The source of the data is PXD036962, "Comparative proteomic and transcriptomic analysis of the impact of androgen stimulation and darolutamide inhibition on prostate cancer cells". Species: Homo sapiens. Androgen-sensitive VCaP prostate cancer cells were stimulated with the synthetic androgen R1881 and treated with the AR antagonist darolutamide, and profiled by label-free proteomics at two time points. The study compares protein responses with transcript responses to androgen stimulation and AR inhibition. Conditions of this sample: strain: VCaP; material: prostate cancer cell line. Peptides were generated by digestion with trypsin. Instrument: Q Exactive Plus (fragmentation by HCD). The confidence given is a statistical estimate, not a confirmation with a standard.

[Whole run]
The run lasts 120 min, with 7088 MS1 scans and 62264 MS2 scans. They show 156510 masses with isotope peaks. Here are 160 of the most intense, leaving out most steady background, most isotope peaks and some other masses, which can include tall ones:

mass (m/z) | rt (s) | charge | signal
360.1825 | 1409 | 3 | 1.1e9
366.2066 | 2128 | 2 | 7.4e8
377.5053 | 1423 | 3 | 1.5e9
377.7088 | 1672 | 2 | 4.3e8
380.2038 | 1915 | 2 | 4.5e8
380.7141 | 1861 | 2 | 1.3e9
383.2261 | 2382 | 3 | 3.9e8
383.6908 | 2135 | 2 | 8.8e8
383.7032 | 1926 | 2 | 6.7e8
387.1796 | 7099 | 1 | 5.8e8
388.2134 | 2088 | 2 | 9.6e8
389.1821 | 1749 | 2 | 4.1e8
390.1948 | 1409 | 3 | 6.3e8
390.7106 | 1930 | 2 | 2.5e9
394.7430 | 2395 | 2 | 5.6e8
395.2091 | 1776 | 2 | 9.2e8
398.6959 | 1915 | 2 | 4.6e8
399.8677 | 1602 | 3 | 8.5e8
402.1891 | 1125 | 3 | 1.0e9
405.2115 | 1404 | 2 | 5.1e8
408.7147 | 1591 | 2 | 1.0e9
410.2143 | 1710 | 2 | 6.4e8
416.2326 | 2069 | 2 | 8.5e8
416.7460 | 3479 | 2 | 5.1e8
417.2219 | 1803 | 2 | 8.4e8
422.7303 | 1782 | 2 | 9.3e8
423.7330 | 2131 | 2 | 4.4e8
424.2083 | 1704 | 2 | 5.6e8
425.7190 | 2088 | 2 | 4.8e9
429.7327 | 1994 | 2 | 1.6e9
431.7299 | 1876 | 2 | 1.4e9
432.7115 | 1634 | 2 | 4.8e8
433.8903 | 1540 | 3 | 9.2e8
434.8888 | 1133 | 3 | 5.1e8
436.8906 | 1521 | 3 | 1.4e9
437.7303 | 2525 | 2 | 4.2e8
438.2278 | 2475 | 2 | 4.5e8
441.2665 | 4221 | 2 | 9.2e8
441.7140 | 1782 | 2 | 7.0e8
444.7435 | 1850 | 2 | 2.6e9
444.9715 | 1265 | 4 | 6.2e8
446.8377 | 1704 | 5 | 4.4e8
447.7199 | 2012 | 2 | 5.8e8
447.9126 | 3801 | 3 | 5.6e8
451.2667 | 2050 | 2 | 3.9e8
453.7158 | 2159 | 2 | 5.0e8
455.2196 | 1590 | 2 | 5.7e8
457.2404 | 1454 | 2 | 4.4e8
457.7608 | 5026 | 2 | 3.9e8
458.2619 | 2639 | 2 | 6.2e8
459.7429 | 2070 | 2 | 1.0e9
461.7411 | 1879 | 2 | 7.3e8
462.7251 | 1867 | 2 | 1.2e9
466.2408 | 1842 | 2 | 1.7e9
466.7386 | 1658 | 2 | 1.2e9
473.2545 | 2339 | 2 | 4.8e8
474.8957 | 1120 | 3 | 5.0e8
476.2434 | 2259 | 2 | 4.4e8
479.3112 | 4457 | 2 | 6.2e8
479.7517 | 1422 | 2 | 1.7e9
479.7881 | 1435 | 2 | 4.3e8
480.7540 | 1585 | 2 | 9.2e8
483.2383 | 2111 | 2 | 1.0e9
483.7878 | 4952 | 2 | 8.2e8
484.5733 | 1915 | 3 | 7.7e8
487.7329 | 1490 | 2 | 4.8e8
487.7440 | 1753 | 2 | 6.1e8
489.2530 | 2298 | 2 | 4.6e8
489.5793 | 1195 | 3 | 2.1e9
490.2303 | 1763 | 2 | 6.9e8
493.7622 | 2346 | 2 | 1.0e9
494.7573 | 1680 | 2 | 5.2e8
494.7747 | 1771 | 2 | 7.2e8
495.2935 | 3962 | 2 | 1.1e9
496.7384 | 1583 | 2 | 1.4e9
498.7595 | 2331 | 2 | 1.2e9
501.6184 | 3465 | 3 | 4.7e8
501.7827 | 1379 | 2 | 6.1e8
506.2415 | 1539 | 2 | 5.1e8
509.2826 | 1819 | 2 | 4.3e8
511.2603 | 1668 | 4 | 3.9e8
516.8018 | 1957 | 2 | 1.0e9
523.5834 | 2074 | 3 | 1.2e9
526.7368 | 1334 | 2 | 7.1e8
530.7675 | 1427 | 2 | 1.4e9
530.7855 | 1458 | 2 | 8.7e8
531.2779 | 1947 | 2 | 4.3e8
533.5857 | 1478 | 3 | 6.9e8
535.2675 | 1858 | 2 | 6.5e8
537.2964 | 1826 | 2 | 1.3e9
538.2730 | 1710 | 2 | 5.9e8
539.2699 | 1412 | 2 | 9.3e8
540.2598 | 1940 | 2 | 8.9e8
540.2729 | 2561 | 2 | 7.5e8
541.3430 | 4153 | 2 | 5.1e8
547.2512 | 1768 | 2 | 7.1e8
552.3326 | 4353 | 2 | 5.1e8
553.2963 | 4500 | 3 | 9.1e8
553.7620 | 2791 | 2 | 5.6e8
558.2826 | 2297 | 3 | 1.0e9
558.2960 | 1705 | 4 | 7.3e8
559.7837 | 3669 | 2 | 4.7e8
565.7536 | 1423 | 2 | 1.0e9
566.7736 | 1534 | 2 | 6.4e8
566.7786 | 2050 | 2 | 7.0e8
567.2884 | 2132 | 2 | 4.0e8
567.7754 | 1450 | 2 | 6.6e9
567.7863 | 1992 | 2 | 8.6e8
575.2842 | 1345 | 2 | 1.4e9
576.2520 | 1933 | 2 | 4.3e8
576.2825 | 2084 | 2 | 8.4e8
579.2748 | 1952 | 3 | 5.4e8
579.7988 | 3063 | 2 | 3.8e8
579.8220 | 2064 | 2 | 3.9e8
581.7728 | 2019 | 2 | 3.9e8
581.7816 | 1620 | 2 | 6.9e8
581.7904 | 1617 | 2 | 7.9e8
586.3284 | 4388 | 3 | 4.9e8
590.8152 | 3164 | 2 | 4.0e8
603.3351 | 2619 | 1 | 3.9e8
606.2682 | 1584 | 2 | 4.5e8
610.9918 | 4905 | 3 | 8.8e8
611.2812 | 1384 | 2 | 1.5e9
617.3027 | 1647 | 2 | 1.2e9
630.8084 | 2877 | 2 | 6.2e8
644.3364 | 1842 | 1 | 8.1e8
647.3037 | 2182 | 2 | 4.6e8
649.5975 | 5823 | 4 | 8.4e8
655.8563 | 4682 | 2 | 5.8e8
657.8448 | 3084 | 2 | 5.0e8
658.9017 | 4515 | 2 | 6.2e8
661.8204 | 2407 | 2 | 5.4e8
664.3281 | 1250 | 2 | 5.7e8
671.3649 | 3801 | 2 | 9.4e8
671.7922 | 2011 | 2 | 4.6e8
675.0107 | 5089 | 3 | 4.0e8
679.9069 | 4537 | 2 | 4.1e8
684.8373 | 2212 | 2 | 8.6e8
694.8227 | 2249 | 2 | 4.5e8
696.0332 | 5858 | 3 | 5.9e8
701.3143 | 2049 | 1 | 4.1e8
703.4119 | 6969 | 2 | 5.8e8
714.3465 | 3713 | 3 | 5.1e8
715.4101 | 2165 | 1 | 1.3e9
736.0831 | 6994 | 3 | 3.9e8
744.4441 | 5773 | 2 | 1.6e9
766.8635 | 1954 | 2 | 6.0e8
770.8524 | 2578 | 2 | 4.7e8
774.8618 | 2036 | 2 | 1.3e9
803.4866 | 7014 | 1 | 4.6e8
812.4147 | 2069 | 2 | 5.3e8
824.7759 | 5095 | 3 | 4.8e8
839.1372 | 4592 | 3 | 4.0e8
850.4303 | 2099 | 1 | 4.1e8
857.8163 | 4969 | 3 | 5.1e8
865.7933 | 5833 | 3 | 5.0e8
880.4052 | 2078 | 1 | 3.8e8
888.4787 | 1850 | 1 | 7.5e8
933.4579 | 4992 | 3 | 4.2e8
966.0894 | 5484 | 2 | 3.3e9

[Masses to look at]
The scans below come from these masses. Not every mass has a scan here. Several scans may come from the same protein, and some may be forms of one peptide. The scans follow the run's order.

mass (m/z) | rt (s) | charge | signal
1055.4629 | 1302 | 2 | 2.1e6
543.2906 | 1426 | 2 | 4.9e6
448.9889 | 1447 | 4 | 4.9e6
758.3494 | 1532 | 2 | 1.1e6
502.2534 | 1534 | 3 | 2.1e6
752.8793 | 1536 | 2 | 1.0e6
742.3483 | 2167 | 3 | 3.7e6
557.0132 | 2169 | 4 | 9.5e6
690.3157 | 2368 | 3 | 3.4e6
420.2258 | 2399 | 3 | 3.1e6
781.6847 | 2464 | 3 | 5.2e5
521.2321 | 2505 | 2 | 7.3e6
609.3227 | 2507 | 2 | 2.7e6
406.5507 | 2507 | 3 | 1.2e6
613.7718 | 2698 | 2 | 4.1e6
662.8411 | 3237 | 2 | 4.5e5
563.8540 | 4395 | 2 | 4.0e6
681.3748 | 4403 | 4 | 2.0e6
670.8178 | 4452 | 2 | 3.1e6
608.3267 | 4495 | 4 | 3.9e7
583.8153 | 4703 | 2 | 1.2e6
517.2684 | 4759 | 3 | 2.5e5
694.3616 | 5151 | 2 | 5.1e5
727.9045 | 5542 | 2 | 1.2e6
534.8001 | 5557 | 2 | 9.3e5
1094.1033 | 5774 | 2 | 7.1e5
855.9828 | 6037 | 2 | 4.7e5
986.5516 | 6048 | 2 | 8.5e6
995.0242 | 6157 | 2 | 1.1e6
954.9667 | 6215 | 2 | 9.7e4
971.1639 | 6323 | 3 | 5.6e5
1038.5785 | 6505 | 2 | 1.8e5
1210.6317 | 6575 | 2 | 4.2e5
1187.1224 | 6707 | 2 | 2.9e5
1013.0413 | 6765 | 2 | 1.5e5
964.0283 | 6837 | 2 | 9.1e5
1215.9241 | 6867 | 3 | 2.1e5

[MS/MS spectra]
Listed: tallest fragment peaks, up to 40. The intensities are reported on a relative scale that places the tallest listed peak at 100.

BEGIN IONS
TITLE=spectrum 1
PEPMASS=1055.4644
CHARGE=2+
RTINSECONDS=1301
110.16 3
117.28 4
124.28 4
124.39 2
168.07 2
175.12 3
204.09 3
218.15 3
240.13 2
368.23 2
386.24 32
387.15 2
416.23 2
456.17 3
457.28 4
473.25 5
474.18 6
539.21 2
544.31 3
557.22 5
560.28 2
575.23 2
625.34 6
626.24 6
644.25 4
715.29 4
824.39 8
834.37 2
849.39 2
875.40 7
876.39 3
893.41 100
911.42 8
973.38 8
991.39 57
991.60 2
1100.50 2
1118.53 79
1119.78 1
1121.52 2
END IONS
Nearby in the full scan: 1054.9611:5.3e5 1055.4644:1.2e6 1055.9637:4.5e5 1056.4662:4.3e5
Best match: no confident match

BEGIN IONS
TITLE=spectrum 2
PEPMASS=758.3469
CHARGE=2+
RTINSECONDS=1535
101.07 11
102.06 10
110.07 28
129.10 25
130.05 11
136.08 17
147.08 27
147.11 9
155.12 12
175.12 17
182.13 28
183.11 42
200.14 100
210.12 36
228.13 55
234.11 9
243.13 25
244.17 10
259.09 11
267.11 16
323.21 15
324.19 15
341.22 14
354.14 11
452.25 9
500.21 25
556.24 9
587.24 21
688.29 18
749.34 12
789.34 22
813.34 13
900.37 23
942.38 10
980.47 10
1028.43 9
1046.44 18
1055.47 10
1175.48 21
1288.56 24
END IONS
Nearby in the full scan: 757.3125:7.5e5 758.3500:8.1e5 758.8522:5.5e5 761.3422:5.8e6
Best match: QVIEEQTTSHESQ
Est. probability: 99%
Peak assignments:
| m/z | ion |
|---|---|
| 200.14 | a(2) |
| 228.13 | b(2) |
| 210.12 | b(2)-H2O |
| 110.07 | immonium H |
| 147.08 | y(1) |
| 500.21 | y(4) |
| 243.13 | int IE |
| 1288.56 | y(11) |
| 900.37 | y(8)-NH3 |
| 789.34 | y(7) |
| 587.24 | y(5) |
| 1175.48 | y(10) |
| 1046.44 | y(9) |
| 688.29 | y(6) |
| 267.11 | int HE |
| 324.19 | b(3)-NH3 |
| 323.21 | b(3)-H2O |
| 341.22 | b(3) |
| 749.34 | precursor-H2O^2 |
| 101.07 | a(1) |
| 259.09 | int EE |
| 130.05 | y(1)-NH3 |
| 354.14 | int SHE |
| 102.06 | immonium E |
| 234.11 | y(2) |
| 452.25 | b(4)-H2O |
| 1028.43 | y(9)-H2O |

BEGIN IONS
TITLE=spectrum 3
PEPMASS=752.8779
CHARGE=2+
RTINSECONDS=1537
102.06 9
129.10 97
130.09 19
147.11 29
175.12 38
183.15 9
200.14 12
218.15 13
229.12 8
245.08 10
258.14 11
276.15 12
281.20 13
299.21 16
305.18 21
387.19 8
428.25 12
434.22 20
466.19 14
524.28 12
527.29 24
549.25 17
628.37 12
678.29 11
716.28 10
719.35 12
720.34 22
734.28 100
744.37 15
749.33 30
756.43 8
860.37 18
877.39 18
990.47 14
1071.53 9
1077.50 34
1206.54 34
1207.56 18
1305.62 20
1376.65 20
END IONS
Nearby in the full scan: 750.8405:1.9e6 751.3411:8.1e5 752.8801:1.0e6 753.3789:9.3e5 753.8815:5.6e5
Best match: KAVESIQAEDESAK
Est. probability: 99%
Peak assignments:
| m/z | ion |
|---|---|
| 129.10 | y(1)-H2O |
| 1077.50 | y(10) |
| 1206.54 | y(11) |
| 749.33 | y(7) |
| 147.11 | y(1) |
| 305.18 | y(3) |
| 1376.65 | y(13) |
| 1305.62 | y(12) |
| 434.22 | y(4) |
| 130.09 | y(1)-NH3 |
| 877.39 | y(8) |
| 549.25 | y(5) |
| 299.21 | b(3) |
| 990.47 | y(9) |
| 281.20 | b(3)-H2O |
| 218.15 | y(2) |
| 200.14 | b(2) |
| 628.37 | b(6) |
| 428.25 | b(4) |
| 678.29 | y(6) |
| 245.08 | int ED |
| 1071.53 | b(10) |
| 102.06 | immonium E |
| 387.19 | int AVES |
| 756.43 | b(7) |
| 229.12 | int VE |

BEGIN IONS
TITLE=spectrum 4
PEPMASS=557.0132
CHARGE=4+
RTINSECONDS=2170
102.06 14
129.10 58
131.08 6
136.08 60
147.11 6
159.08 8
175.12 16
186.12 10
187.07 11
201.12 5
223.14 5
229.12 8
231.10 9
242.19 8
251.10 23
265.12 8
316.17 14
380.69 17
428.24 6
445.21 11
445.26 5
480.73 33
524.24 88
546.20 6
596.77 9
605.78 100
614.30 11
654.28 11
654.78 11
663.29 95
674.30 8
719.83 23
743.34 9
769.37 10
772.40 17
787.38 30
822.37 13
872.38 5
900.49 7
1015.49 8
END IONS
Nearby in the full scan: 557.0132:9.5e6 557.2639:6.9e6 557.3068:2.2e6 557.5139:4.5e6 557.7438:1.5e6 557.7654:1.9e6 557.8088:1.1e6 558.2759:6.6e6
Best match: LKTEEGEIDYSAEEGENRR
Est. probability: 98%
Peak assignments:
| m/z | ion |
|---|---|
| 605.78 | y(10)^2 |
| 663.29 | y(11)^2 |
| 524.24 | y(9)^2 |
| 136.08 | immonium Y |
| 480.73 | y(8)^2 |
| 787.38 | b(7) |
| 251.10 | int YS |
| 719.83 | y(12)^2 |
| 380.69 | y(6)^2 |
| 175.12 | y(1) |
| 316.17 | y(5)^2 |
| 102.06 | immonium E |
| 654.78 | y(11)-NH3^2 |
| 614.30 | y(5)-NH3 |
| 654.28 | y(11)-H2O^2 |
| 445.21 | y(7)^2 |
| 187.07 | int EG |
| 769.37 | b(7)-H2O |
| 231.10 | int TE |
| 743.34 | y(6)-NH3 |
| 596.77 | y(10)-H2O^2 |
| 159.08 | int SA |
| 1015.49 | b(9) |
| 242.19 | b(2) |
| 229.12 | int ID |
| 428.24 | y(3)-NH3 |
| 131.08 | int SA-CO |
| 445.26 | y(3) |
| 201.12 | int ID-CO |
| 223.14 | y(3)^2 |
| 872.38 | y(7)-NH3 |

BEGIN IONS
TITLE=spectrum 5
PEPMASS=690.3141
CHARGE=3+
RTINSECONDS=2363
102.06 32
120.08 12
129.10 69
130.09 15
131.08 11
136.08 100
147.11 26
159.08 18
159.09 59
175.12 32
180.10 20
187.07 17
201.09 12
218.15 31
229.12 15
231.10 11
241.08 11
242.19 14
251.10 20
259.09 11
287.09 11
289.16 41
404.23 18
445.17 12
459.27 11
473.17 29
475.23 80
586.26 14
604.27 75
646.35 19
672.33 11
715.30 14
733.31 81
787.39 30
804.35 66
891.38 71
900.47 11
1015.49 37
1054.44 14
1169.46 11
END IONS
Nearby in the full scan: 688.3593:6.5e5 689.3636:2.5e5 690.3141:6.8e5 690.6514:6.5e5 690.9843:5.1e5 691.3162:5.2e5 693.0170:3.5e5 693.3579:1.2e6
Compared with scan 4, this peptide measures about 156.10 Da lighter. Shared peaks include that scan's b(2), b(7), b(9) and y(1). Shifted by that mass: scan 4's y(3) to 289.16 (y(2) here).
Best match: LKTEEGEIDYSAEEGENR
Est. probability: 99%
Peak assignments:
| m/z | ion |
|---|---|
| 136.08 | immonium Y |
| 733.31 | y(6) |
| 475.23 | y(4) |
| 604.27 | y(5) |
| 891.38 | y(8) |
| 804.35 | y(7) |
| 289.16 | y(2) |
| 1015.49 | b(9) |
| 175.12 | y(1) |
| 102.06 | immonium E |
| 787.39 | b(7) |
| 251.10 | int YS |
| 159.08 | int SA |
| 187.07 | int EG |
| 229.12 | int ID |
| 1054.44 | y(9) |
| 715.30 | y(6)-H2O |
| 586.26 | y(5)-H2O |
| 242.19 | b(2) |
| 201.09 | int AE |
| 259.09 | int EE |
| 900.47 | b(8) |
| 241.08 | int EE-H2O |
| 231.10 | int TE |
| 1169.46 | y(10) |
| 131.08 | int SA-CO |

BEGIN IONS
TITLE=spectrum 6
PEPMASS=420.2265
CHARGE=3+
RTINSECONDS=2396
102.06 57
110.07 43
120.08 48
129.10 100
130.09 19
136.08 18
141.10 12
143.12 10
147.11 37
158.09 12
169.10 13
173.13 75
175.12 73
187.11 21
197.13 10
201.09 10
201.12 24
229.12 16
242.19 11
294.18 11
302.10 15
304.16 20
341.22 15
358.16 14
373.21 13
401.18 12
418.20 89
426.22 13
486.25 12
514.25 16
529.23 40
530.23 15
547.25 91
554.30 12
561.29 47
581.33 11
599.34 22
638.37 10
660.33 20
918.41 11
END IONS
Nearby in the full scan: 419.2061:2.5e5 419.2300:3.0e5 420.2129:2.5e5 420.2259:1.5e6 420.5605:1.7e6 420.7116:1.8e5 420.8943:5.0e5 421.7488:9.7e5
Best match: IKVEELENER
Est. probability: 98%
Peak assignments:
| m/z | ion |
|---|---|
| 547.25 | y(4) |
| 418.20 | y(3) |
| 175.12 | y(1) |
| 102.06 | immonium E |
| 529.23 | y(4)-H2O |
| 599.34 | b(5) |
| 304.16 | y(2) |
| 660.33 | y(5) |
| 358.16 | int VEE |
| 486.25 | int KVEE |
| 158.09 | y(1)-NH3 |
| 401.18 | y(3)-NH3 |
| 242.19 | b(2) |
| 918.41 | y(7) |
| 581.33 | b(5)-H2O |

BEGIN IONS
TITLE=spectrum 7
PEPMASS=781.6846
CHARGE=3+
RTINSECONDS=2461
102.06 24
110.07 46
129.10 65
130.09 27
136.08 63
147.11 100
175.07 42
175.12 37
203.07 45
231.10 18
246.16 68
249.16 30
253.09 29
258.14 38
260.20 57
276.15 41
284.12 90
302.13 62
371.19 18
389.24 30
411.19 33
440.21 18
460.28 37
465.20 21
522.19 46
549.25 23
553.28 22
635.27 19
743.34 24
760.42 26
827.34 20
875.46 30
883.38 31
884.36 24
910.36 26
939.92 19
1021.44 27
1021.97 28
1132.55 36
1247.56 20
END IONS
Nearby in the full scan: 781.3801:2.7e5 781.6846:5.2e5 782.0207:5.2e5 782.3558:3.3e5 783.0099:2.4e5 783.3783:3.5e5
Best match: DSVYIHDHEN[+0.9840]GAEDSNVALEK
Est. probability: 95%
Peak assignments:
| m/z | ion |
|---|---|
| 147.11 | y(1) |
| 284.12 | b(3)-H2O |
| 129.10 | y(1)-H2O |
| 136.08 | immonium Y |
| 302.13 | b(3) |
| 110.07 | immonium H |
| 203.07 | b(2) |
| 175.07 | a(2) |
| 276.15 | y(2) |
| 258.14 | y(2)-H2O |
| 460.28 | y(4) |
| 1132.55 | y(11) |
| 883.38 | y(16)^2 |
| 875.46 | y(8) |
| 389.24 | y(3) |
| 253.09 | int HD |
| 1021.44 | y(18)^2 |
| 130.09 | y(1)-NH3 |
| 760.42 | y(7) |
| 102.06 | immonium E |
| 743.34 | y(20)^3 |
| 465.20 | b(4) |
| 1247.56 | y(12) |
| 939.92 | y(17)^2 |

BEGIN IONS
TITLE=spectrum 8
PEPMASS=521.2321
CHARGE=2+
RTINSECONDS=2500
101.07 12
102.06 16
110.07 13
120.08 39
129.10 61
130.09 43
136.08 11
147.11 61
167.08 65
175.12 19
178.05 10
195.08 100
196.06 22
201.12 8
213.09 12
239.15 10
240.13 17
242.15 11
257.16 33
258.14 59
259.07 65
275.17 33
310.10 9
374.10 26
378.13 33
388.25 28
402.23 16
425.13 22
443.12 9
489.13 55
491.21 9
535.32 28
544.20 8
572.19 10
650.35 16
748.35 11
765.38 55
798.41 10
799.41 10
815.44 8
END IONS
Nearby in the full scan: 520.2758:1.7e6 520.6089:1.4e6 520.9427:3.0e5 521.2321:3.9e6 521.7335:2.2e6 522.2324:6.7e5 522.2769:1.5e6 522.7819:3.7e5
Best match: EM[+15.9949]DDFLQK
Est. probability: 99%
Peak assignments:
| m/z | ion |
|---|---|
| 259.07 | b(2)-H2O |
| 129.10 | y(1)-H2O |
| 147.11 | y(1) |
| 258.14 | y(2)-NH3 |
| 489.13 | b(4)-H2O |
| 765.38 | y(6) |
| 130.09 | y(1)-NH3 |
| 120.08 | immonium F |
| 257.16 | y(2)-H2O |
| 275.17 | y(2) |
| 378.13 | int DDF |
| 535.32 | y(4) |
| 388.25 | y(3) |
| 374.10 | b(3)-H2O |
| 102.06 | a(1) |
| 650.35 | y(5) |
| 101.07 | immonium Q |
| 213.09 | b(2)-CH4SO |
| 242.15 | int LQ |
| 748.35 | y(6)-NH3 |
| 491.21 | int DDFL |

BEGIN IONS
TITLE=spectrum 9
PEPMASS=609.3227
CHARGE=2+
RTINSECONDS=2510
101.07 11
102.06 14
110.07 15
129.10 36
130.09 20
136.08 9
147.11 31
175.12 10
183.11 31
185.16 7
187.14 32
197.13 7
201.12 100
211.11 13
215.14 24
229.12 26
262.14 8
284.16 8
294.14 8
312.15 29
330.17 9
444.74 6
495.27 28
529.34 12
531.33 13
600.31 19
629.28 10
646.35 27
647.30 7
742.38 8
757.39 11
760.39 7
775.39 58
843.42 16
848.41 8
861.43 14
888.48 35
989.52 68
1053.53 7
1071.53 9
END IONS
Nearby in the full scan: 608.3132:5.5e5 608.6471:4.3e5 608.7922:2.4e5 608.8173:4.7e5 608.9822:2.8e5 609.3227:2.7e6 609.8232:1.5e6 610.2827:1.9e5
Best match: EVTLEDRLDK
Est. probability: 99%
Peak assignments:
| m/z | ion |
|---|---|
| 201.12 | a(2) |
| 989.52 | y(8) |
| 775.39 | y(6) |
| 129.10 | y(1)-H2O |
| 888.48 | y(7) |
| 187.14 | int TL-CO |
| 147.11 | y(1) |
| 312.15 | b(3)-H2O |
| 495.27 | y(8)^2 |
| 646.35 | y(5) |
| 229.12 | b(2) |
| 215.14 | int TL |
| 130.09 | y(1)-NH3 |
| 600.31 | precursor-H2O^2 |
| 843.42 | b(7) |
| 102.06 | a(1) |
| 211.11 | b(2)-H2O |
| 531.33 | y(4) |
| 757.39 | y(6)-H2O |
| 330.17 | b(3) |
| 1071.53 | b(9) |
| 262.14 | y(2) |
| 197.13 | int TL-H2O |
| 1053.53 | b(9)-H2O |
| 444.74 | y(7)^2 |

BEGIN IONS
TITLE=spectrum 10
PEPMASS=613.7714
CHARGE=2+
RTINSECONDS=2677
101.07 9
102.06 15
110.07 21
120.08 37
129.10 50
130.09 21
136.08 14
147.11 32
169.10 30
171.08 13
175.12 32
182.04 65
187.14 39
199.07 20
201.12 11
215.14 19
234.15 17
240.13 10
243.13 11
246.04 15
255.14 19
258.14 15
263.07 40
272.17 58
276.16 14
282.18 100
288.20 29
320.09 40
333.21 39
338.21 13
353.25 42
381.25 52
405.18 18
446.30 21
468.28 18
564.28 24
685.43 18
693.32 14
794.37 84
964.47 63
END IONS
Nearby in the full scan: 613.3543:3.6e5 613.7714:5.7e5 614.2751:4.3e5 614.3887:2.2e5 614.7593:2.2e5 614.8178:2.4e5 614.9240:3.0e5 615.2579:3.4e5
Best match: DM[+15.9949]GITEYEPR
Est. probability: 99%
Peak assignments:
| m/z | ion |
|---|---|
| 794.37 | y(6) |
| 964.47 | y(8) |
| 272.17 | y(2) |
| 320.09 | b(3) |
| 263.07 | b(2) |
| 175.12 | y(1) |
| 564.28 | y(4) |
| 199.07 | b(2)-CH4SO |
| 255.14 | y(2)-NH3 |
| 102.06 | immonium E |
| 693.32 | y(5) |
| 136.08 | immonium Y |

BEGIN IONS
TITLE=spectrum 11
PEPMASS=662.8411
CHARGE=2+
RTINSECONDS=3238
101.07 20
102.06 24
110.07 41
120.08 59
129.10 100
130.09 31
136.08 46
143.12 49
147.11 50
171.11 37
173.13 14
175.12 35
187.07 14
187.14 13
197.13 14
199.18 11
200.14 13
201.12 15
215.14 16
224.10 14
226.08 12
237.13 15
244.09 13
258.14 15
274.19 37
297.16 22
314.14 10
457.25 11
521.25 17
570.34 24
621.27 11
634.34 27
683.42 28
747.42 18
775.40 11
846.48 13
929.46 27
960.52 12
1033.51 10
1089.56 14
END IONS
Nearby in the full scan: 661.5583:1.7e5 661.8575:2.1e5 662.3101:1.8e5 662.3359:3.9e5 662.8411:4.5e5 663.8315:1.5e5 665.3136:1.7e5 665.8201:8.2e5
Best match: KYWLISEEEK
Est. probability: 85%
Other contenders: anything else [15%]
Peak assignments:
| m/z | ion |
|---|---|
| 129.10 | y(1)-H2O |
| 147.11 | y(1) |
| 136.08 | immonium Y |
| 130.09 | y(1)-NH3 |
| 102.06 | immonium E |
| 258.14 | y(2)-H2O |
| 621.27 | y(5) |
| 1033.51 | y(8) |

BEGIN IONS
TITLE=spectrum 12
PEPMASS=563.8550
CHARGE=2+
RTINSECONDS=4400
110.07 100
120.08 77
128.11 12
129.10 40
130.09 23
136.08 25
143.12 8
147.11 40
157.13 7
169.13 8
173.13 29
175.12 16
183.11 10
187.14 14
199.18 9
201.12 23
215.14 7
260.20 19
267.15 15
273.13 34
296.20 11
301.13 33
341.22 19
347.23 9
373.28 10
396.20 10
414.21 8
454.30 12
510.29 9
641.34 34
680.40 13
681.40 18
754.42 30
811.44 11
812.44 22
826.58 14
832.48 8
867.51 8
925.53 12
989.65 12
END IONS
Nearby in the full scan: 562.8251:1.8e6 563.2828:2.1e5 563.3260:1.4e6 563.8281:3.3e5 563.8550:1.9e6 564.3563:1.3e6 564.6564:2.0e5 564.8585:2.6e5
Best match: HYLINILLK
Est. probability: 99%
Peak assignments:
| m/z | ion |
|---|---|
| 110.07 | immonium H |
| 129.10 | y(1)-H2O |
| 147.11 | y(1) |
| 273.13 | a(2) |
| 641.34 | b(5) |
| 301.13 | b(2) |
| 754.42 | b(6) |
| 136.08 | immonium Y |
| 130.09 | y(1)-NH3 |
| 260.20 | y(2) |
| 341.22 | int LIN |
| 826.58 | y(7) |
| 454.30 | int LINI |
| 989.65 | y(8) |
| 373.28 | y(3) |
| 396.20 | b(3)-H2O |
| 867.51 | b(7) |
| 414.21 | b(3) |

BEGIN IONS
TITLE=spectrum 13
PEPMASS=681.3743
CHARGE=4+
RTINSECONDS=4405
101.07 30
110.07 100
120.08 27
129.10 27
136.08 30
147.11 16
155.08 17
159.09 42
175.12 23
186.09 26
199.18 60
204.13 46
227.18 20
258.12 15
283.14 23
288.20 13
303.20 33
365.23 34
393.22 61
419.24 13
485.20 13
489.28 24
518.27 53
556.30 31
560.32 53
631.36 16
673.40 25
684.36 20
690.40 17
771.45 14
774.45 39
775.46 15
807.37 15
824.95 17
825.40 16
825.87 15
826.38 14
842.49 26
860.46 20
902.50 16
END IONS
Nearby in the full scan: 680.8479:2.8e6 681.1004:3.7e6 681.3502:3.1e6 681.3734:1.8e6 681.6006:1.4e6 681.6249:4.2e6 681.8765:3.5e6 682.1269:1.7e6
Best match: AALHPPALAVLSHTPDGATQTIAWVGK
Est. probability: 99%
Peak assignments:
| m/z | ion |
|---|---|
| 110.07 | immonium H |
| 393.22 | b(4) |
| 560.32 | y(5) |
| 204.13 | y(2) |
| 159.09 | immonium W |
| 774.45 | y(7) |
| 365.23 | a(4) |
| 303.20 | y(3) |
| 101.07 | immonium Q |
| 129.10 | y(1)-H2O |
| 842.49 | b(9) |
| 673.40 | y(6) |
| 489.28 | y(4) |
| 860.46 | b(18)^2 |
| 824.95 | b(17)^2 |
| 690.40 | b(14)^2 |
| 147.11 | y(1) |
| 258.12 | int AW |
| 771.45 | b(8) |
| 419.24 | int ALHP |

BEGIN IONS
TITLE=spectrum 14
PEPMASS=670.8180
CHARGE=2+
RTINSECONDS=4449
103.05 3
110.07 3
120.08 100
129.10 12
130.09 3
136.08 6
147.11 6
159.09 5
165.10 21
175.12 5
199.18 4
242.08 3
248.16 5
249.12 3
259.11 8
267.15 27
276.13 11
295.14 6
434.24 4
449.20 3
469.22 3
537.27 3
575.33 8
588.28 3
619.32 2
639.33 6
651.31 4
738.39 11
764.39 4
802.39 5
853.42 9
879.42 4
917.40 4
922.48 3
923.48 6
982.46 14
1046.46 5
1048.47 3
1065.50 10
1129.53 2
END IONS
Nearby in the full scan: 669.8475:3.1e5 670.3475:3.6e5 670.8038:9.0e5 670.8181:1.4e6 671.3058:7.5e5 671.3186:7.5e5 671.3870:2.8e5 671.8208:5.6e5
Best match: FQWDLNAW[+31.9898]TK
Est. probability: 80%
Other contenders: anything else [20%]
Peak assignments:
| m/z | ion |
|---|---|
| 120.08 | immonium F |
| 129.10 | y(1)-H2O |
| 276.13 | b(2) |
| 1065.50 | y(8) |
| 259.11 | b(2)-NH3 |
| 147.11 | y(1) |
| 159.09 | immonium W |
| 248.16 | y(2) |
| 764.39 | y(6) |
| 651.31 | y(5) |
| 879.42 | y(7) |
| 537.27 | y(4) |
| 130.09 | y(1)-NH3 |
| 449.20 | y(3)-NH3 |
| 588.28 | y(9)-H2O^2 |
| 1048.47 | y(8)-NH3 |

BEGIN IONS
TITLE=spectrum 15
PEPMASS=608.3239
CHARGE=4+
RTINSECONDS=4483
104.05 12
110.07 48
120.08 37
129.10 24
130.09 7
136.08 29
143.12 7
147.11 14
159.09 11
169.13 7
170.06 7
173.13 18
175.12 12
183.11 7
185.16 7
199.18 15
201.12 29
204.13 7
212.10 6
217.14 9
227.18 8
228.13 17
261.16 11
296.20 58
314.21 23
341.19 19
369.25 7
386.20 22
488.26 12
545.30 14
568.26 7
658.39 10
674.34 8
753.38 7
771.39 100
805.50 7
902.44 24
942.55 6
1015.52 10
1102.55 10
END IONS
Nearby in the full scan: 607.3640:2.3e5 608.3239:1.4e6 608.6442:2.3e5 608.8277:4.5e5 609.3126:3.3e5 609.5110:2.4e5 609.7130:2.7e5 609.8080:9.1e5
Best match: HIMQHIEAAPDIMHYALLGLR via the M+1 peak
Est. probability: 25%
Other contenders: anything else [75%]
Peak assignments:
| m/z | ion |
|---|---|
| 110.07 | immonium H |
| 136.08 | immonium Y |
| 104.05 | immonium M |
| 175.12 | y(1) |
| 1015.52 | y(18)-H2O^2 |
| 805.50 | y(7) |
| 942.55 | y(8) |

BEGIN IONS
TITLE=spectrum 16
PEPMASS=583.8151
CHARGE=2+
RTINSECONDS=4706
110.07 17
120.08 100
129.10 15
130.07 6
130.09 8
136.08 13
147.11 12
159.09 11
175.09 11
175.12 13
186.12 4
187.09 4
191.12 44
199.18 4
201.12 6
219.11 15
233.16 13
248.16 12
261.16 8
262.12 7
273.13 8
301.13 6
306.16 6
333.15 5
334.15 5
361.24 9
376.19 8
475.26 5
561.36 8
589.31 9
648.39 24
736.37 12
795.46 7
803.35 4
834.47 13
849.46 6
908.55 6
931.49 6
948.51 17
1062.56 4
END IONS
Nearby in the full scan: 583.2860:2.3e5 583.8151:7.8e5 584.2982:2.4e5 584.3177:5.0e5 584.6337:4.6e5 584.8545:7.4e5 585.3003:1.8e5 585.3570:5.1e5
Best match: AFNWSSILTK
Est. probability: 99%
Peak assignments:
| m/z | ion |
|---|---|
| 120.08 | immonium F |
| 191.12 | a(2) |
| 648.39 | y(6) |
| 948.51 | y(8) |
| 219.11 | b(2) |
| 129.10 | y(1)-H2O |
| 834.47 | y(7) |
| 248.16 | y(2) |
| 147.11 | y(1) |
| 159.09 | immonium W |
| 361.24 | y(3) |
| 130.09 | y(1)-NH3 |
| 561.36 | y(5) |
| 273.13 | int NW-CO |
| 262.12 | int FN |
| 301.13 | int NW |
| 201.12 | int SI |
| 931.49 | y(8)-NH3 |
| 333.15 | b(3) |

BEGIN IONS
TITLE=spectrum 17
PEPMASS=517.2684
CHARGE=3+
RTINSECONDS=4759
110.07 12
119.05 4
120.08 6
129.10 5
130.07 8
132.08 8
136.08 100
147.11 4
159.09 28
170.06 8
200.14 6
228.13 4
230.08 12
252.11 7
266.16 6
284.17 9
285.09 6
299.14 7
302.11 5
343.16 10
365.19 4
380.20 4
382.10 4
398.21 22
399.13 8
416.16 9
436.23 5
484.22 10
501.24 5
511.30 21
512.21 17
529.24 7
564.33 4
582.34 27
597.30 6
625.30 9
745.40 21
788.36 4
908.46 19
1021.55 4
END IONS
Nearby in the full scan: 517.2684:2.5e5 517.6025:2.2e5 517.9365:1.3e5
Best match: WDNLIYYALGGHK
Est. probability: 90%
Peak assignments:
| m/z | ion |
|---|---|
| 136.08 | immonium Y |
| 159.09 | immonium W |
| 582.34 | y(6) |
| 398.21 | y(4) |
| 745.40 | y(7) |
| 511.30 | y(5) |
| 908.46 | y(8) |
| 512.21 | b(4)-NH3 |
| 110.07 | immonium H |
| 230.08 | int DN |
| 343.16 | int DNL |
| 284.17 | y(2) |
| 625.30 | b(5)-NH3 |
| 416.16 | b(3) |
| 399.13 | b(3)-NH3 |
| 529.24 | b(4) |
| 252.11 | int GGH |
| 200.14 | int NL-CO |
| 266.16 | y(2)-H2O |
| 129.10 | y(1)-H2O |
| 501.24 | a(4) |
| 302.11 | b(2) |
| 788.36 | b(6)-NH3 |
| 365.19 | int LGGH |
| 228.13 | int NL |
| 380.20 | y(4)-H2O |
| 1021.55 | y(9) |
| 147.11 | y(1) |

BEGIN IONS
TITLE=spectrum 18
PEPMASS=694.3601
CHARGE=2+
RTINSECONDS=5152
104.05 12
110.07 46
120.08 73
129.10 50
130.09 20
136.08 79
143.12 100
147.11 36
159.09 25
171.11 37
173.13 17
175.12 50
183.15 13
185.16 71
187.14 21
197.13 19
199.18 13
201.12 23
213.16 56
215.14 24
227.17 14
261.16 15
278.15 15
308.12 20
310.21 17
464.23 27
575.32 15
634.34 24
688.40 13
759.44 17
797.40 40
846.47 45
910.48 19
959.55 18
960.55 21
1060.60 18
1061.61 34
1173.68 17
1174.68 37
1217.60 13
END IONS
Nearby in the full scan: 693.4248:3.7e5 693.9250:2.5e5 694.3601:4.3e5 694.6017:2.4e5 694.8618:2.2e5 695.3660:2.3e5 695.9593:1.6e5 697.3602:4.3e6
Best match: GISGYIYGLWMK
Est. probability: 99%
Peak assignments:
| m/z | ion |
|---|---|
| 143.12 | a(2) |
| 136.08 | immonium Y |
| 129.10 | y(1)-H2O |
| 797.40 | y(6) |
| 171.11 | b(2) |
| 147.11 | y(1) |
| 464.23 | y(3) |
| 159.09 | immonium W |
| 634.34 | y(5) |
| 130.09 | y(1)-NH3 |
| 308.12 | int SGY |
| 910.48 | y(7) |
| 278.15 | y(2) |
| 1217.60 | y(10) |
| 104.05 | immonium M |
Probable co-eluting peptide: VILTLSAIATLDR, charge 2, m/z 693.43; its peaks: y(1) 175.12, b(2) 213.16, y(5) 575.32, y(6) 688.40, y(7) 759.44, y(8) 846.47, y(9) 959.55, y(10) 1060.60, y(11) 1173.68

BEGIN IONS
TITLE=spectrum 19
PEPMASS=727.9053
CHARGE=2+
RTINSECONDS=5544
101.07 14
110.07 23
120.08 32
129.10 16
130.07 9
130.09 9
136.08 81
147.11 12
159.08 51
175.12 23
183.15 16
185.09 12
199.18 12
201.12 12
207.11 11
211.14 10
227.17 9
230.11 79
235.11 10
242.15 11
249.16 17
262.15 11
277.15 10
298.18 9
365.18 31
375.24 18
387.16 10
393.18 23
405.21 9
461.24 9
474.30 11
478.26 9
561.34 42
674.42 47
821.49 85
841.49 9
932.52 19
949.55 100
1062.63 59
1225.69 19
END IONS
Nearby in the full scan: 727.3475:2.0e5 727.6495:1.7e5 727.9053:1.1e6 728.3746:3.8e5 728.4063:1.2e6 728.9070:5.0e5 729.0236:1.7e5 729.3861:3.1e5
Best match: TGAYLQFLSVLSR
Est. probability: 99%
Peak assignments:
| m/z | ion |
|---|---|
| 949.55 | y(8) |
| 821.49 | y(7) |
| 136.08 | immonium Y |
| 230.11 | b(3) |
| 1062.63 | y(9) |
| 159.08 | b(2) |
| 674.42 | y(6) |
| 561.34 | y(5) |
| 120.08 | immonium F |
| 365.18 | a(4) |
| 175.12 | y(1) |
| 393.18 | b(4) |
| 1225.69 | y(10) |
| 932.52 | y(8)-NH3 |
| 375.24 | y(3) |
| 249.16 | int YL-CO |
| 101.07 | immonium Q |
| 201.12 | int LS |
| 474.30 | y(4) |
| 207.11 | int AY-CO |
| 262.15 | y(2) |
| 242.15 | int LQ |
| 277.15 | int YL |
| 235.11 | int AY |
| 405.21 | int YLQ |

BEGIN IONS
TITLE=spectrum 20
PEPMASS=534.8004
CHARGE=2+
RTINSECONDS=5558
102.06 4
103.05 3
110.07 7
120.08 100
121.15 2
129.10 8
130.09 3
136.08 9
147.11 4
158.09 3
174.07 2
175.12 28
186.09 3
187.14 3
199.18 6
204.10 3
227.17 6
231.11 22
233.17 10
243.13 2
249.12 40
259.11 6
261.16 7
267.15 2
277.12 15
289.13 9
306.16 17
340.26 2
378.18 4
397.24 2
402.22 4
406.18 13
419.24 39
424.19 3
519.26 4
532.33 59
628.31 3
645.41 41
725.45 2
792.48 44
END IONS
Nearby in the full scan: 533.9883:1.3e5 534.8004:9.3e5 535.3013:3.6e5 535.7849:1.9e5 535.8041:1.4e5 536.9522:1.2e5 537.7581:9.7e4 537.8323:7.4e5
Best match: EFFLLIMR
Est. probability: 99%
Peak assignments:
| m/z | ion |
|---|---|
| 120.08 | immonium F |
| 532.33 | y(4) |
| 792.48 | y(6) |
| 645.41 | y(5) |
| 249.12 | a(2) |
| 419.24 | y(3) |
| 175.12 | y(1) |
| 306.16 | y(2) |
| 277.12 | b(2) |
| 406.18 | b(3)-H2O |
| 233.17 | int FL-CO |
| 289.13 | y(2)-NH3 |
| 261.16 | int FL |
| 199.18 | int LL-CO |
| 259.11 | b(2)-H2O |
| 227.17 | int LL |
| 519.26 | b(4)-H2O |
| 402.22 | y(3)-NH3 |
| 102.06 | a(1) |
| 424.19 | b(3) |
| 158.09 | y(1)-NH3 |
| 340.26 | int LLI |

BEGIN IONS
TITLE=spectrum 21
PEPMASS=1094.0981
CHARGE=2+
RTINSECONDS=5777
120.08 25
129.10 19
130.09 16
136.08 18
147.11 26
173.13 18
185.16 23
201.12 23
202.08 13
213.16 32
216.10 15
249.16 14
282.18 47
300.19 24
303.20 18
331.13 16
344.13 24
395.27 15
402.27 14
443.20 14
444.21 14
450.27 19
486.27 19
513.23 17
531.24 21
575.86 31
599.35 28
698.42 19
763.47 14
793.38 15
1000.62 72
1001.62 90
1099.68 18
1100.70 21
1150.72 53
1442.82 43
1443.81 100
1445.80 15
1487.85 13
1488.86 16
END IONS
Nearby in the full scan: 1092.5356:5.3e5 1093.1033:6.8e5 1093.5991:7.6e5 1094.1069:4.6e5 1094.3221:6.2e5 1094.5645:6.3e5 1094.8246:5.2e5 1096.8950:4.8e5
Best match: LVSISN[+0.9840]EPMDVPAGFLLVGVK via the M+1 peak
Est. probability: 60%
Other contenders: LVSISNEPMDVPAGFLLVGVK via the M+2 peak [30%]
Either deamidation, or the instrument picked a heavier isotope.
Peak assignments (top candidate):
| m/z | ion |
|---|---|
| 1443.81 | y(14) 13C |
| 1001.62 | y(10) 13C |
| 1000.62 | y(10) |
| 282.18 | b(3)-H2O |
| 1442.82 | y(14) |
| 213.16 | b(2) |
| 599.35 | y(12)-NH3^2 |
| 147.11 | y(1) |
| 120.08 | immonium F |
| 344.13 | int PMD |
| 300.19 | b(3) |
| 185.16 | a(2) |
| 129.10 | y(1)-H2O |
| 486.27 | int PAGFL |
| 1099.68 | y(11) |
| 303.20 | y(3) |
| 130.09 | y(1)-NH3 |
| 395.27 | b(4)-H2O |
| 402.27 | y(4) |
| 443.20 | int PMDV |

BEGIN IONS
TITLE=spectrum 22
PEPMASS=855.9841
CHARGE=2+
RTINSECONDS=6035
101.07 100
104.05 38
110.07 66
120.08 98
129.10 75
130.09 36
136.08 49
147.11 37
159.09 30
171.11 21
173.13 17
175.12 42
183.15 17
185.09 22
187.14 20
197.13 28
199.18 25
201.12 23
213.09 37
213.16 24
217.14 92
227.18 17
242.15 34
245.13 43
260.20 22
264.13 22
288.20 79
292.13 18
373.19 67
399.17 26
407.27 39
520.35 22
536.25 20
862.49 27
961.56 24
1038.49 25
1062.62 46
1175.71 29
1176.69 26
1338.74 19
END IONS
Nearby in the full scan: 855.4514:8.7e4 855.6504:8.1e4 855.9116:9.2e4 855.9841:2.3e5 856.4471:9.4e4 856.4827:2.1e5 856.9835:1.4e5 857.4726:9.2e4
Best match: MLQYLTVNDLLFLK
Est. probability: 99%
Peak assignments:
| m/z | ion |
|---|---|
| 101.07 | immonium Q |
| 120.08 | immonium F |
| 217.14 | a(2) |
| 129.10 | y(1)-H2O |
| 373.19 | b(3) |
| 136.08 | immonium Y |
| 1062.62 | y(9) |
| 245.13 | b(2) |
| 407.27 | y(3) |
| 104.05 | immonium M |
| 147.11 | y(1) |
| 130.09 | y(1)-NH3 |
| 242.15 | int LQ |
| 1175.71 | y(10) |
| 862.49 | y(7) |
| 199.18 | int LL-CO |
| 961.56 | y(8) |
| 201.12 | int TV |
| 520.35 | y(4) |
| 264.13 | int QY-CO |
| 260.20 | y(2) |
| 536.25 | b(4) |
| 292.13 | int QY |
| 227.18 | int LL |
| 173.13 | int TV-CO |

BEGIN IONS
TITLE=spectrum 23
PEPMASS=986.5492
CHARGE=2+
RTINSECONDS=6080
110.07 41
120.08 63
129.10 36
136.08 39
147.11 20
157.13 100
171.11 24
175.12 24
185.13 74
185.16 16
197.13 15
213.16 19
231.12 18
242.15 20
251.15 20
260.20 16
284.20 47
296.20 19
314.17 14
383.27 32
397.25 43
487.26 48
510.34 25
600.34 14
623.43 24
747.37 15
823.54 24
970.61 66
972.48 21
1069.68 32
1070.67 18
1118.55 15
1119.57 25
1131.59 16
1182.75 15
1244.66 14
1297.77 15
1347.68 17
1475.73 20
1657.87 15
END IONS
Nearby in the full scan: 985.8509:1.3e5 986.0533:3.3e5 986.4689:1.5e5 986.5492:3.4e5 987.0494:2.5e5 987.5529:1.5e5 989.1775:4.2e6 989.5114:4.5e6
Best match: AIESGDTDLVFTVLLHLK via the M+1 peak
Est. probability: 99%
Peak assignments:
| m/z | ion |
|---|---|
| 157.13 | a(2) |
| 185.13 | b(2) |
| 970.61 | y(8) |
| 120.08 | immonium F |
| 397.25 | y(3) |
| 110.07 | immonium H |
| 129.10 | y(1)-H2O |
| 1069.68 | y(9) |
| 510.34 | y(4) |
| 623.43 | y(5) |
| 823.54 | y(7) |
| 251.15 | int LH |
| 147.11 | y(1) |
| 213.16 | int LV |
| 260.20 | y(2) |
| 185.16 | int LV-CO |
| 1182.75 | y(10) |
| 314.17 | b(3) |

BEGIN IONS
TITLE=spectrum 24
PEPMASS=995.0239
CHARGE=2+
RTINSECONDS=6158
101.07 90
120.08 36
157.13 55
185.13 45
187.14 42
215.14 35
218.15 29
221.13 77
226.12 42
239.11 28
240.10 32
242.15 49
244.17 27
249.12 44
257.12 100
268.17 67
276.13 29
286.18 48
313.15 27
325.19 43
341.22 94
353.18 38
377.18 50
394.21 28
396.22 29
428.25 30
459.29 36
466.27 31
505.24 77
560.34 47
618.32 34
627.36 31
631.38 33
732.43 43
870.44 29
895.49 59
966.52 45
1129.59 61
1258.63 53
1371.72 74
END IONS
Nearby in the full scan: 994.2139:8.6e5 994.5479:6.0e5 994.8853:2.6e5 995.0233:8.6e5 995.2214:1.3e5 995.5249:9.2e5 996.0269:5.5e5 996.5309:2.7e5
Best match: TFQQILEYAYTATLQAK
Est. probability: 99%
Peak assignments:
| m/z | ion |
|---|---|
| 257.12 | int QQ |
| 101.07 | immonium Q |
| 221.13 | a(2) |
| 505.24 | b(4) |
| 1371.72 | y(12) |
| 268.17 | int ATL-H2O |
| 1129.59 | y(10) |
| 895.49 | y(8) |
| 1258.63 | y(11) |
| 377.18 | b(3) |
| 242.15 | int QI |
| 286.18 | int ATL |
| 560.34 | y(5) |
| 966.52 | y(9) |
| 249.12 | b(2) |
| 732.43 | y(7) |
| 187.14 | int TL-CO |
| 459.29 | y(4) |
| 120.08 | immonium F |
| 215.14 | int TL |
| 618.32 | b(5) |
| 631.38 | y(6) |
| 218.15 | y(2) |
| 276.13 | int FQ |

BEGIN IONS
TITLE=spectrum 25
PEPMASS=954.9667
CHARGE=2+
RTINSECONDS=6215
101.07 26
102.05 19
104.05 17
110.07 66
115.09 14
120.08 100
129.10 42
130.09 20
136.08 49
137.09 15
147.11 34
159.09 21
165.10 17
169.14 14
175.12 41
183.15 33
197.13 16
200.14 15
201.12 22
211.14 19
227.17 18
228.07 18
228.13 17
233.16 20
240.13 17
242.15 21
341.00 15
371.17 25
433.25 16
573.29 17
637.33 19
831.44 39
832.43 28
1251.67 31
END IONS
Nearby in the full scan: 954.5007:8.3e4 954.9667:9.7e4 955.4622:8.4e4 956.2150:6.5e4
Best match: no peptide assigned

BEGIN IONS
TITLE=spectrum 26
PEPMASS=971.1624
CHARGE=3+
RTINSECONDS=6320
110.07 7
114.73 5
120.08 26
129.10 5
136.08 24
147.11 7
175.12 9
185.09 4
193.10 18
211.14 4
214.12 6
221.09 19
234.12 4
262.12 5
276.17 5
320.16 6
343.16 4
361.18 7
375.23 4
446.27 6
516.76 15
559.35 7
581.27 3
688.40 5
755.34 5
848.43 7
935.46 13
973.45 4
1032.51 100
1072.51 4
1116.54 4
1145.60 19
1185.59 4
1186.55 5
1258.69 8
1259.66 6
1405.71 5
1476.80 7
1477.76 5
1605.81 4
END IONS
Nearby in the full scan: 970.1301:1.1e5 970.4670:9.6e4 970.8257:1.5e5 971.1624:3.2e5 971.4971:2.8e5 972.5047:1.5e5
Best match: GYVNFVNEVFHQAFLLPSC[+57.0215]EIAVTR via the M+1 peak
Est. probability: 75%
Other contenders: GYVNFVN[+0.9840]EVFHQAFLLPSC[+57.0215]EIAVTR [10%]; anything else [15%]
Peak assignments (top candidate):
| m/z | ion |
|---|---|
| 1032.51 | y(9) |
| 120.08 | immonium F |
| 136.08 | immonium Y |
| 221.09 | b(2) |
| 1145.60 | y(10) |
| 193.10 | a(2) |
| 516.76 | y(9)^2 |
| 935.46 | y(8) |
| 175.12 | y(1) |
| 1258.69 | y(11) |
| 361.18 | int VNF |
| 559.35 | y(5) |
| 848.43 | y(7) |
| 1476.80 | y(13) |
| 110.07 | immonium H |
| 320.16 | b(3) |
| 446.27 | y(4) |
| 214.12 | int VN |
| 276.17 | y(2) |
| 688.40 | y(6) |
| 262.12 | int NF |
| 234.12 | int NF-CO |
| 375.23 | y(3) |
| 185.09 | int PS |
| 343.16 | int VNE |
| 211.14 | int LP |
| 581.27 | b(5) |

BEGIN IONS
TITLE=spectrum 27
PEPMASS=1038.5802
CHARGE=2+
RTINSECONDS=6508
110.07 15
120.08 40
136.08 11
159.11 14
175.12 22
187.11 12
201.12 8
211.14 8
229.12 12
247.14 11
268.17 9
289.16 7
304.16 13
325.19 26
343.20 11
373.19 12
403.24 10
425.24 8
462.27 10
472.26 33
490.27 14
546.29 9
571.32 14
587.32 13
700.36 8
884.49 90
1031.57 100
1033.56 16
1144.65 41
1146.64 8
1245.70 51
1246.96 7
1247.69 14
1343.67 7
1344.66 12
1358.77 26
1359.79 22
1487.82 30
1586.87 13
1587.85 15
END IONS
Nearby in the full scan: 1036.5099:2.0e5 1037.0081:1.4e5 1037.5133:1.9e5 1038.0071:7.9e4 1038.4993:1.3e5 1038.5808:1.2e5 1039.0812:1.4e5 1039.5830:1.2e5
Best match: SVVGFVELTIFPTVANLNR
Est. probability: 99%
Peak assignments:
| m/z | ion |
|---|---|
| 1031.57 | y(9) |
| 884.49 | y(8) |
| 1245.70 | y(11) |
| 1144.65 | y(10) |
| 120.08 | immonium F |
| 472.26 | b(5)-H2O |
| 1487.82 | y(13) |
| 325.19 | b(4)-H2O |
| 1358.77 | y(12) |
| 175.12 | y(1) |
| 490.27 | b(5) |
| 571.32 | b(6)-H2O |
| 159.11 | a(2) |
| 587.32 | y(5) |
| 304.16 | int VGF |
| 187.11 | b(2) |
| 229.12 | int VE |
| 247.14 | int FV |
| 343.20 | b(4) |
| 462.27 | a(5) |
| 268.17 | b(3)-H2O |
| 700.36 | b(7)-H2O |
| 201.12 | int TV |
| 289.16 | y(2) |

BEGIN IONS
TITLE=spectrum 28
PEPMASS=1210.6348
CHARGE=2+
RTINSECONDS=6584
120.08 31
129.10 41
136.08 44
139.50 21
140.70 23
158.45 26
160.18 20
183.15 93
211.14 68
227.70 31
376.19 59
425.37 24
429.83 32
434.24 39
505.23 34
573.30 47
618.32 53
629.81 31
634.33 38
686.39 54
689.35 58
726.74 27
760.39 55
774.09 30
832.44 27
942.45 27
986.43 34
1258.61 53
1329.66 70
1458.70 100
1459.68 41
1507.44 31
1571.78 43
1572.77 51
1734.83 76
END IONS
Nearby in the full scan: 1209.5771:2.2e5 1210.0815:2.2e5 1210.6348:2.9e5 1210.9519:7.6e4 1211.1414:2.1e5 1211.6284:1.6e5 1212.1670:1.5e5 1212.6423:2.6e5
Best match: PIFSQLYLEAEQQLAALEGGSR
Est. probability: 99%
Peak assignments:
| m/z | ion |
|---|---|
| 1458.70 | y(14) |
| 183.15 | a(2) |
| 1734.83 | y(16) |
| 1329.66 | y(13) |
| 211.14 | b(2) |
| 376.19 | y(4) |
| 689.35 | y(7) |
| 760.39 | y(8) |
| 686.39 | b(6) |
| 1258.61 | y(12) |
| 618.32 | y(6) |
| 1572.77 | y(15) 13C |
| 573.30 | b(5) |
| 136.08 | immonium Y |
| 1571.78 | y(15) |
| 505.23 | y(5) |
| 629.81 | y(12)^2 |
| 120.08 | immonium F |
| 832.44 | b(7)-NH3 |

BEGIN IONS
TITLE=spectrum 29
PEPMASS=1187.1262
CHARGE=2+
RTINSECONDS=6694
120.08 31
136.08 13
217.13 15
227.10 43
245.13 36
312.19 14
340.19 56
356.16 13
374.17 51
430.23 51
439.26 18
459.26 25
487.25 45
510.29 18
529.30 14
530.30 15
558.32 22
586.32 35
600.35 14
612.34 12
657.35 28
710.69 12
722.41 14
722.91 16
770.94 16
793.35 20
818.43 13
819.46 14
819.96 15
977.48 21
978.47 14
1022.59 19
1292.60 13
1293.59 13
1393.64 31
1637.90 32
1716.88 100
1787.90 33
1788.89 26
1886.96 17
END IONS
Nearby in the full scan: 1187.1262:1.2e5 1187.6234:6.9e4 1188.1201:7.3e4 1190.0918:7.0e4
Best match: FPEIVAPLLTSIDAISLEC[+57.0215]ER
Est. probability: 90%
Peak assignments:
| m/z | ion |
|---|---|
| 1716.88 | y(15) |
| 340.19 | int PEI |
| 374.17 | b(3) |
| 487.25 | b(4) |
| 227.10 | int PE |
| 245.13 | b(2) |
| 586.32 | b(5) |
| 1787.90 | y(16) |
| 1393.64 | y(12) |
| 120.08 | immonium F |
| 657.35 | b(6) |
| 459.26 | a(4) |
| 558.32 | a(5) |
| 977.48 | y(8) |
| 793.35 | y(6) |
| 439.26 | int PEIV |
| 510.29 | int PEIVA |
| 1886.96 | y(17) |
| 217.13 | a(2) |
| 356.16 | b(3)-H2O |
| 1292.60 | y(11) |

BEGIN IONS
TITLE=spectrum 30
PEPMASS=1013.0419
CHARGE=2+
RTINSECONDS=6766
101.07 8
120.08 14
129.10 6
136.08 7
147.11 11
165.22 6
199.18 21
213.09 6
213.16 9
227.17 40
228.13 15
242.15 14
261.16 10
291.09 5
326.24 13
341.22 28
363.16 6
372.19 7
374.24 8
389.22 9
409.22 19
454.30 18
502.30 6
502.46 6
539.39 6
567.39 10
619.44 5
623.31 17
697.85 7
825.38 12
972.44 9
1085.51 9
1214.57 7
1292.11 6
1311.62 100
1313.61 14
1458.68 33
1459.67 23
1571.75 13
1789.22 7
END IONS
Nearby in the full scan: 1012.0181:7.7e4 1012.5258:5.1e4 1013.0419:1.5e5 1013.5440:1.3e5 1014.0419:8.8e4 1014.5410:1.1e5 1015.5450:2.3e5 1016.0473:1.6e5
Best match: LLVQLFPELFSDVDFSR
Est. probability: 99%
Peak assignments:
| m/z | ion |
|---|---|
| 1311.62 | y(11) |
| 227.17 | b(2) |
| 1458.68 | y(12) |
| 341.22 | int LVQ |
| 199.18 | a(2) |
| 409.22 | y(3) |
| 454.30 | b(4) |
| 623.31 | y(5) |
| 228.13 | int VQ |
| 120.08 | immonium F |
| 242.15 | int QL |
| 1571.75 | y(13) |
| 326.24 | b(3) |
| 825.38 | y(7) |
| 261.16 | int LF |
| 567.39 | b(5) |
| 1085.51 | y(9) |
| 972.44 | y(8) |
| 389.22 | int QLF |
| 213.16 | int LV |
| 101.07 | immonium Q |
| 1214.57 | y(10) |
| 539.39 | a(5) |

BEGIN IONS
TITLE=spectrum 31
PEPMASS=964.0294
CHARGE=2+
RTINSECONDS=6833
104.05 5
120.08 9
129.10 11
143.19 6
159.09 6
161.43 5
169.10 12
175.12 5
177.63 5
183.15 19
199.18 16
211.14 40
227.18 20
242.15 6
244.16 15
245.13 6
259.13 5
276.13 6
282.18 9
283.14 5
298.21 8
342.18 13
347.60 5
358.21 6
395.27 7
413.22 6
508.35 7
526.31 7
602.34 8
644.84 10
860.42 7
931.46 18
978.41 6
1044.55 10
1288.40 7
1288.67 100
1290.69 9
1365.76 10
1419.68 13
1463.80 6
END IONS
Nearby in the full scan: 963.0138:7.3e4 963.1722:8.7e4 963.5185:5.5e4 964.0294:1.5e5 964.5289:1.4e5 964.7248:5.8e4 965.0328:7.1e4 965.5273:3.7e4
Best match: LLAPLMPFLAEELWQR
Est. probability: 99%
Peak assignments:
| m/z | ion |
|---|---|
| 1288.67 | y(10) |
| 211.14 | int PL |
| 227.18 | b(2) |
| 183.15 | int PL-CO |
| 931.46 | y(7) |
| 199.18 | a(2) |
| 342.18 | int PLM |
| 169.10 | int AP |
| 1044.55 | y(8) |
| 644.84 | y(10)^2 |
| 120.08 | immonium F |
| 282.18 | int LAP |
| 602.34 | y(4) |
| 298.21 | b(3) |
| 508.35 | b(5) |
| 860.42 | y(6) |
| 395.27 | b(4) |
| 245.13 | int PF |
| 413.22 | int APLM |
| 159.09 | immonium W |
| 358.21 | int PFL |
| 175.12 | y(1) |
| 104.05 | immonium M |

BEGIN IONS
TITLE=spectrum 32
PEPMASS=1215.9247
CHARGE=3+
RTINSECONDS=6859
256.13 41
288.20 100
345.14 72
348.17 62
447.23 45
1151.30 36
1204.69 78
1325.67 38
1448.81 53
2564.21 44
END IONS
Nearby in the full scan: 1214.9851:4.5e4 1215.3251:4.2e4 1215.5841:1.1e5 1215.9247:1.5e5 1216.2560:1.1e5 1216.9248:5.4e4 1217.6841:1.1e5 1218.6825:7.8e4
Best match: TGADLSDGTC[+57.0215]EPGLASPASYMNPFPVLHLIEDLR via the M+2 peak
Est. probability: 55%
Other contenders: anything else [45%]
Peak assignments:
| m/z | ion |
|---|---|
| 288.20 | y(2) |
| 1204.69 | y(10) |
| 345.14 | b(4) |
| 1448.81 | y(12) |
| 256.13 | int ASP |

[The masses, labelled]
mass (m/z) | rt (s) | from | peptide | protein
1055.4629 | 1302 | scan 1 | no label | -
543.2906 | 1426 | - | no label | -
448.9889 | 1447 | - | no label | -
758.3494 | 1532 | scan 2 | QVIEEQTTSHESQ | MAPKAPK5
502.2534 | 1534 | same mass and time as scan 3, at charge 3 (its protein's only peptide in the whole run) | KAVESIQAEDESAK | MAEA (rests on one peptide)
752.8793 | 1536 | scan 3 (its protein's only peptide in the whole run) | KAVESIQAEDESAK | MAEA (rests on one peptide)
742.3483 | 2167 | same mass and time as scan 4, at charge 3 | LKTEEGEIDYSAEEGENRR | HNRNPLL
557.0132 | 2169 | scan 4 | LKTEEGEIDYSAEEGENRR | HNRNPLL
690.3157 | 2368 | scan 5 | LKTEEGEIDYSAEEGENR | HNRNPLL
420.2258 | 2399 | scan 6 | IKVEELENER | PPFIBP2
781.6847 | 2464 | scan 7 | DSVYIHDHEN[+0.9840]GAEDSNVALEK | MAPKAPK5
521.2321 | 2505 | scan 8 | EM[+15.9949]DDFLQK | PMM2
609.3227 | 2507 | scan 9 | EVTLEDRLDK | C3 of Bos taurus, a contaminant
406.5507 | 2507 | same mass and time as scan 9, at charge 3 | EVTLEDRLDK | C3 of Bos taurus, a contaminant
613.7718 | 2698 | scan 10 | DM[+15.9949]GITEYEPR | TAF9B (or a close relative)
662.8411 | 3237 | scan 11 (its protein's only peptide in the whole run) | KYWLISEEEK | FBXO3 (rests on one peptide)
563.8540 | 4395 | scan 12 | HYLINILLK | RALGAPA2
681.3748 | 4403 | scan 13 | AALHPPALAVLSHTPDGATQTIAWVGK | NPEPL1
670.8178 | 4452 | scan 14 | FQWDLNAW[+31.9898]TK (uncertain) | TRIM28, if the peptide is right
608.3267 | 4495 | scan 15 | HIMQHIEAAPDIMHYALLGLR via the M+1 peak (only a guess) | GREB1, if the peptide is right
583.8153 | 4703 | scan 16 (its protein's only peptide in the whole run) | AFNWSSILTK | ZNF718 (rests on one peptide)
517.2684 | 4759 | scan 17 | WDNLIYYALGGHK | PWP2
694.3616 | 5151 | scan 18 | GISGYIYGLWMK | TAF2
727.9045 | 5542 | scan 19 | TGAYLQFLSVLSR | GREB1
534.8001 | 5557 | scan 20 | EFFLLIMR | HERC4
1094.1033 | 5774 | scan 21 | LVSISN[+0.9840]EPMDVPAGFLLVGVK via the M+1 peak (uncertain) | GREB1
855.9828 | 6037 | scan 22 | MLQYLTVNDLLFLK | PPFIBP2
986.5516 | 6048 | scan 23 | AIESGDTDLVFTVLLHLK via the M+1 peak | VPS16
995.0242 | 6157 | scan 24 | TFQQILEYAYTATLQAK | ZBTB16
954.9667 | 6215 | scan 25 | no label | -
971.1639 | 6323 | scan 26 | GYVNFVNEVFHQAFLLPSC[+57.0215]EIAVTR via the M+1 peak (modification uncertain) | RALGAPA2
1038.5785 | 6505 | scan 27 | SVVGFVELTIFPTVANLNR | TAF2
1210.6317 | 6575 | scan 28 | PIFSQLYLEAEQQLAALEGGSR | GREB1
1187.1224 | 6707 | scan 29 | FPEIVAPLLTSIDAISLEC[+57.0215]ER | MVK
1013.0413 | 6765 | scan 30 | LLVQLFPELFSDVDFSR | BEND3
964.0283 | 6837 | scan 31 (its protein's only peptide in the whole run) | LLAPLMPFLAEELWQR | VARS2 (rests on one peptide)
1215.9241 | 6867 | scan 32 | TGADLSDGTC[+57.0215]EPGLASPASYMNPFPVLHLIEDLR via the M+2 peak (uncertain) | PPFIBP2, if the peptide is right

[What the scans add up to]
- Scans 2 and 7: 2 peptides of MAP kinase-activated protein kinase 5 (MAPKAPK5, Q8IW41). These scans cover residues 372-392 and 461-473 of its 473 residues.
- Scans 4 and 5: 2 peptides of Heterogeneous nuclear ribonucleoprotein L-like (HNRNPLL, Q8WVV9). These scans cover residues 25-43 of its 542 residues.
- Scans 6 and 22: 2 peptides of Liprin-beta-2 (PPFIBP2, Q8ND30). These scans cover residues 217-226 and 660-673 of its 876 residues. Scan 32 may belong here too.
- Scans 12 and 26: 2 peptides of Ral GTPase-activating protein subunit alpha-2 (RALGAPA2, Q2PPJ7). These scans cover residues 400-424 and 1139-1147 of its 1873 residues.
- Scans 18 and 27: 2 peptides of Transcription initiation factor TFIID subunit 2 (TAF2, Q6P1X5). These scans cover residues 44-62 and 372-383 of its 1199 residues.
- Scans 19, 21 and 28: 3 peptides of Protein GREB1 (GREB1, Q4ZG55). These scans cover residues 35-56, 103-123 and 1352-1364 of its 1949 residues. Scan 15 may belong here too.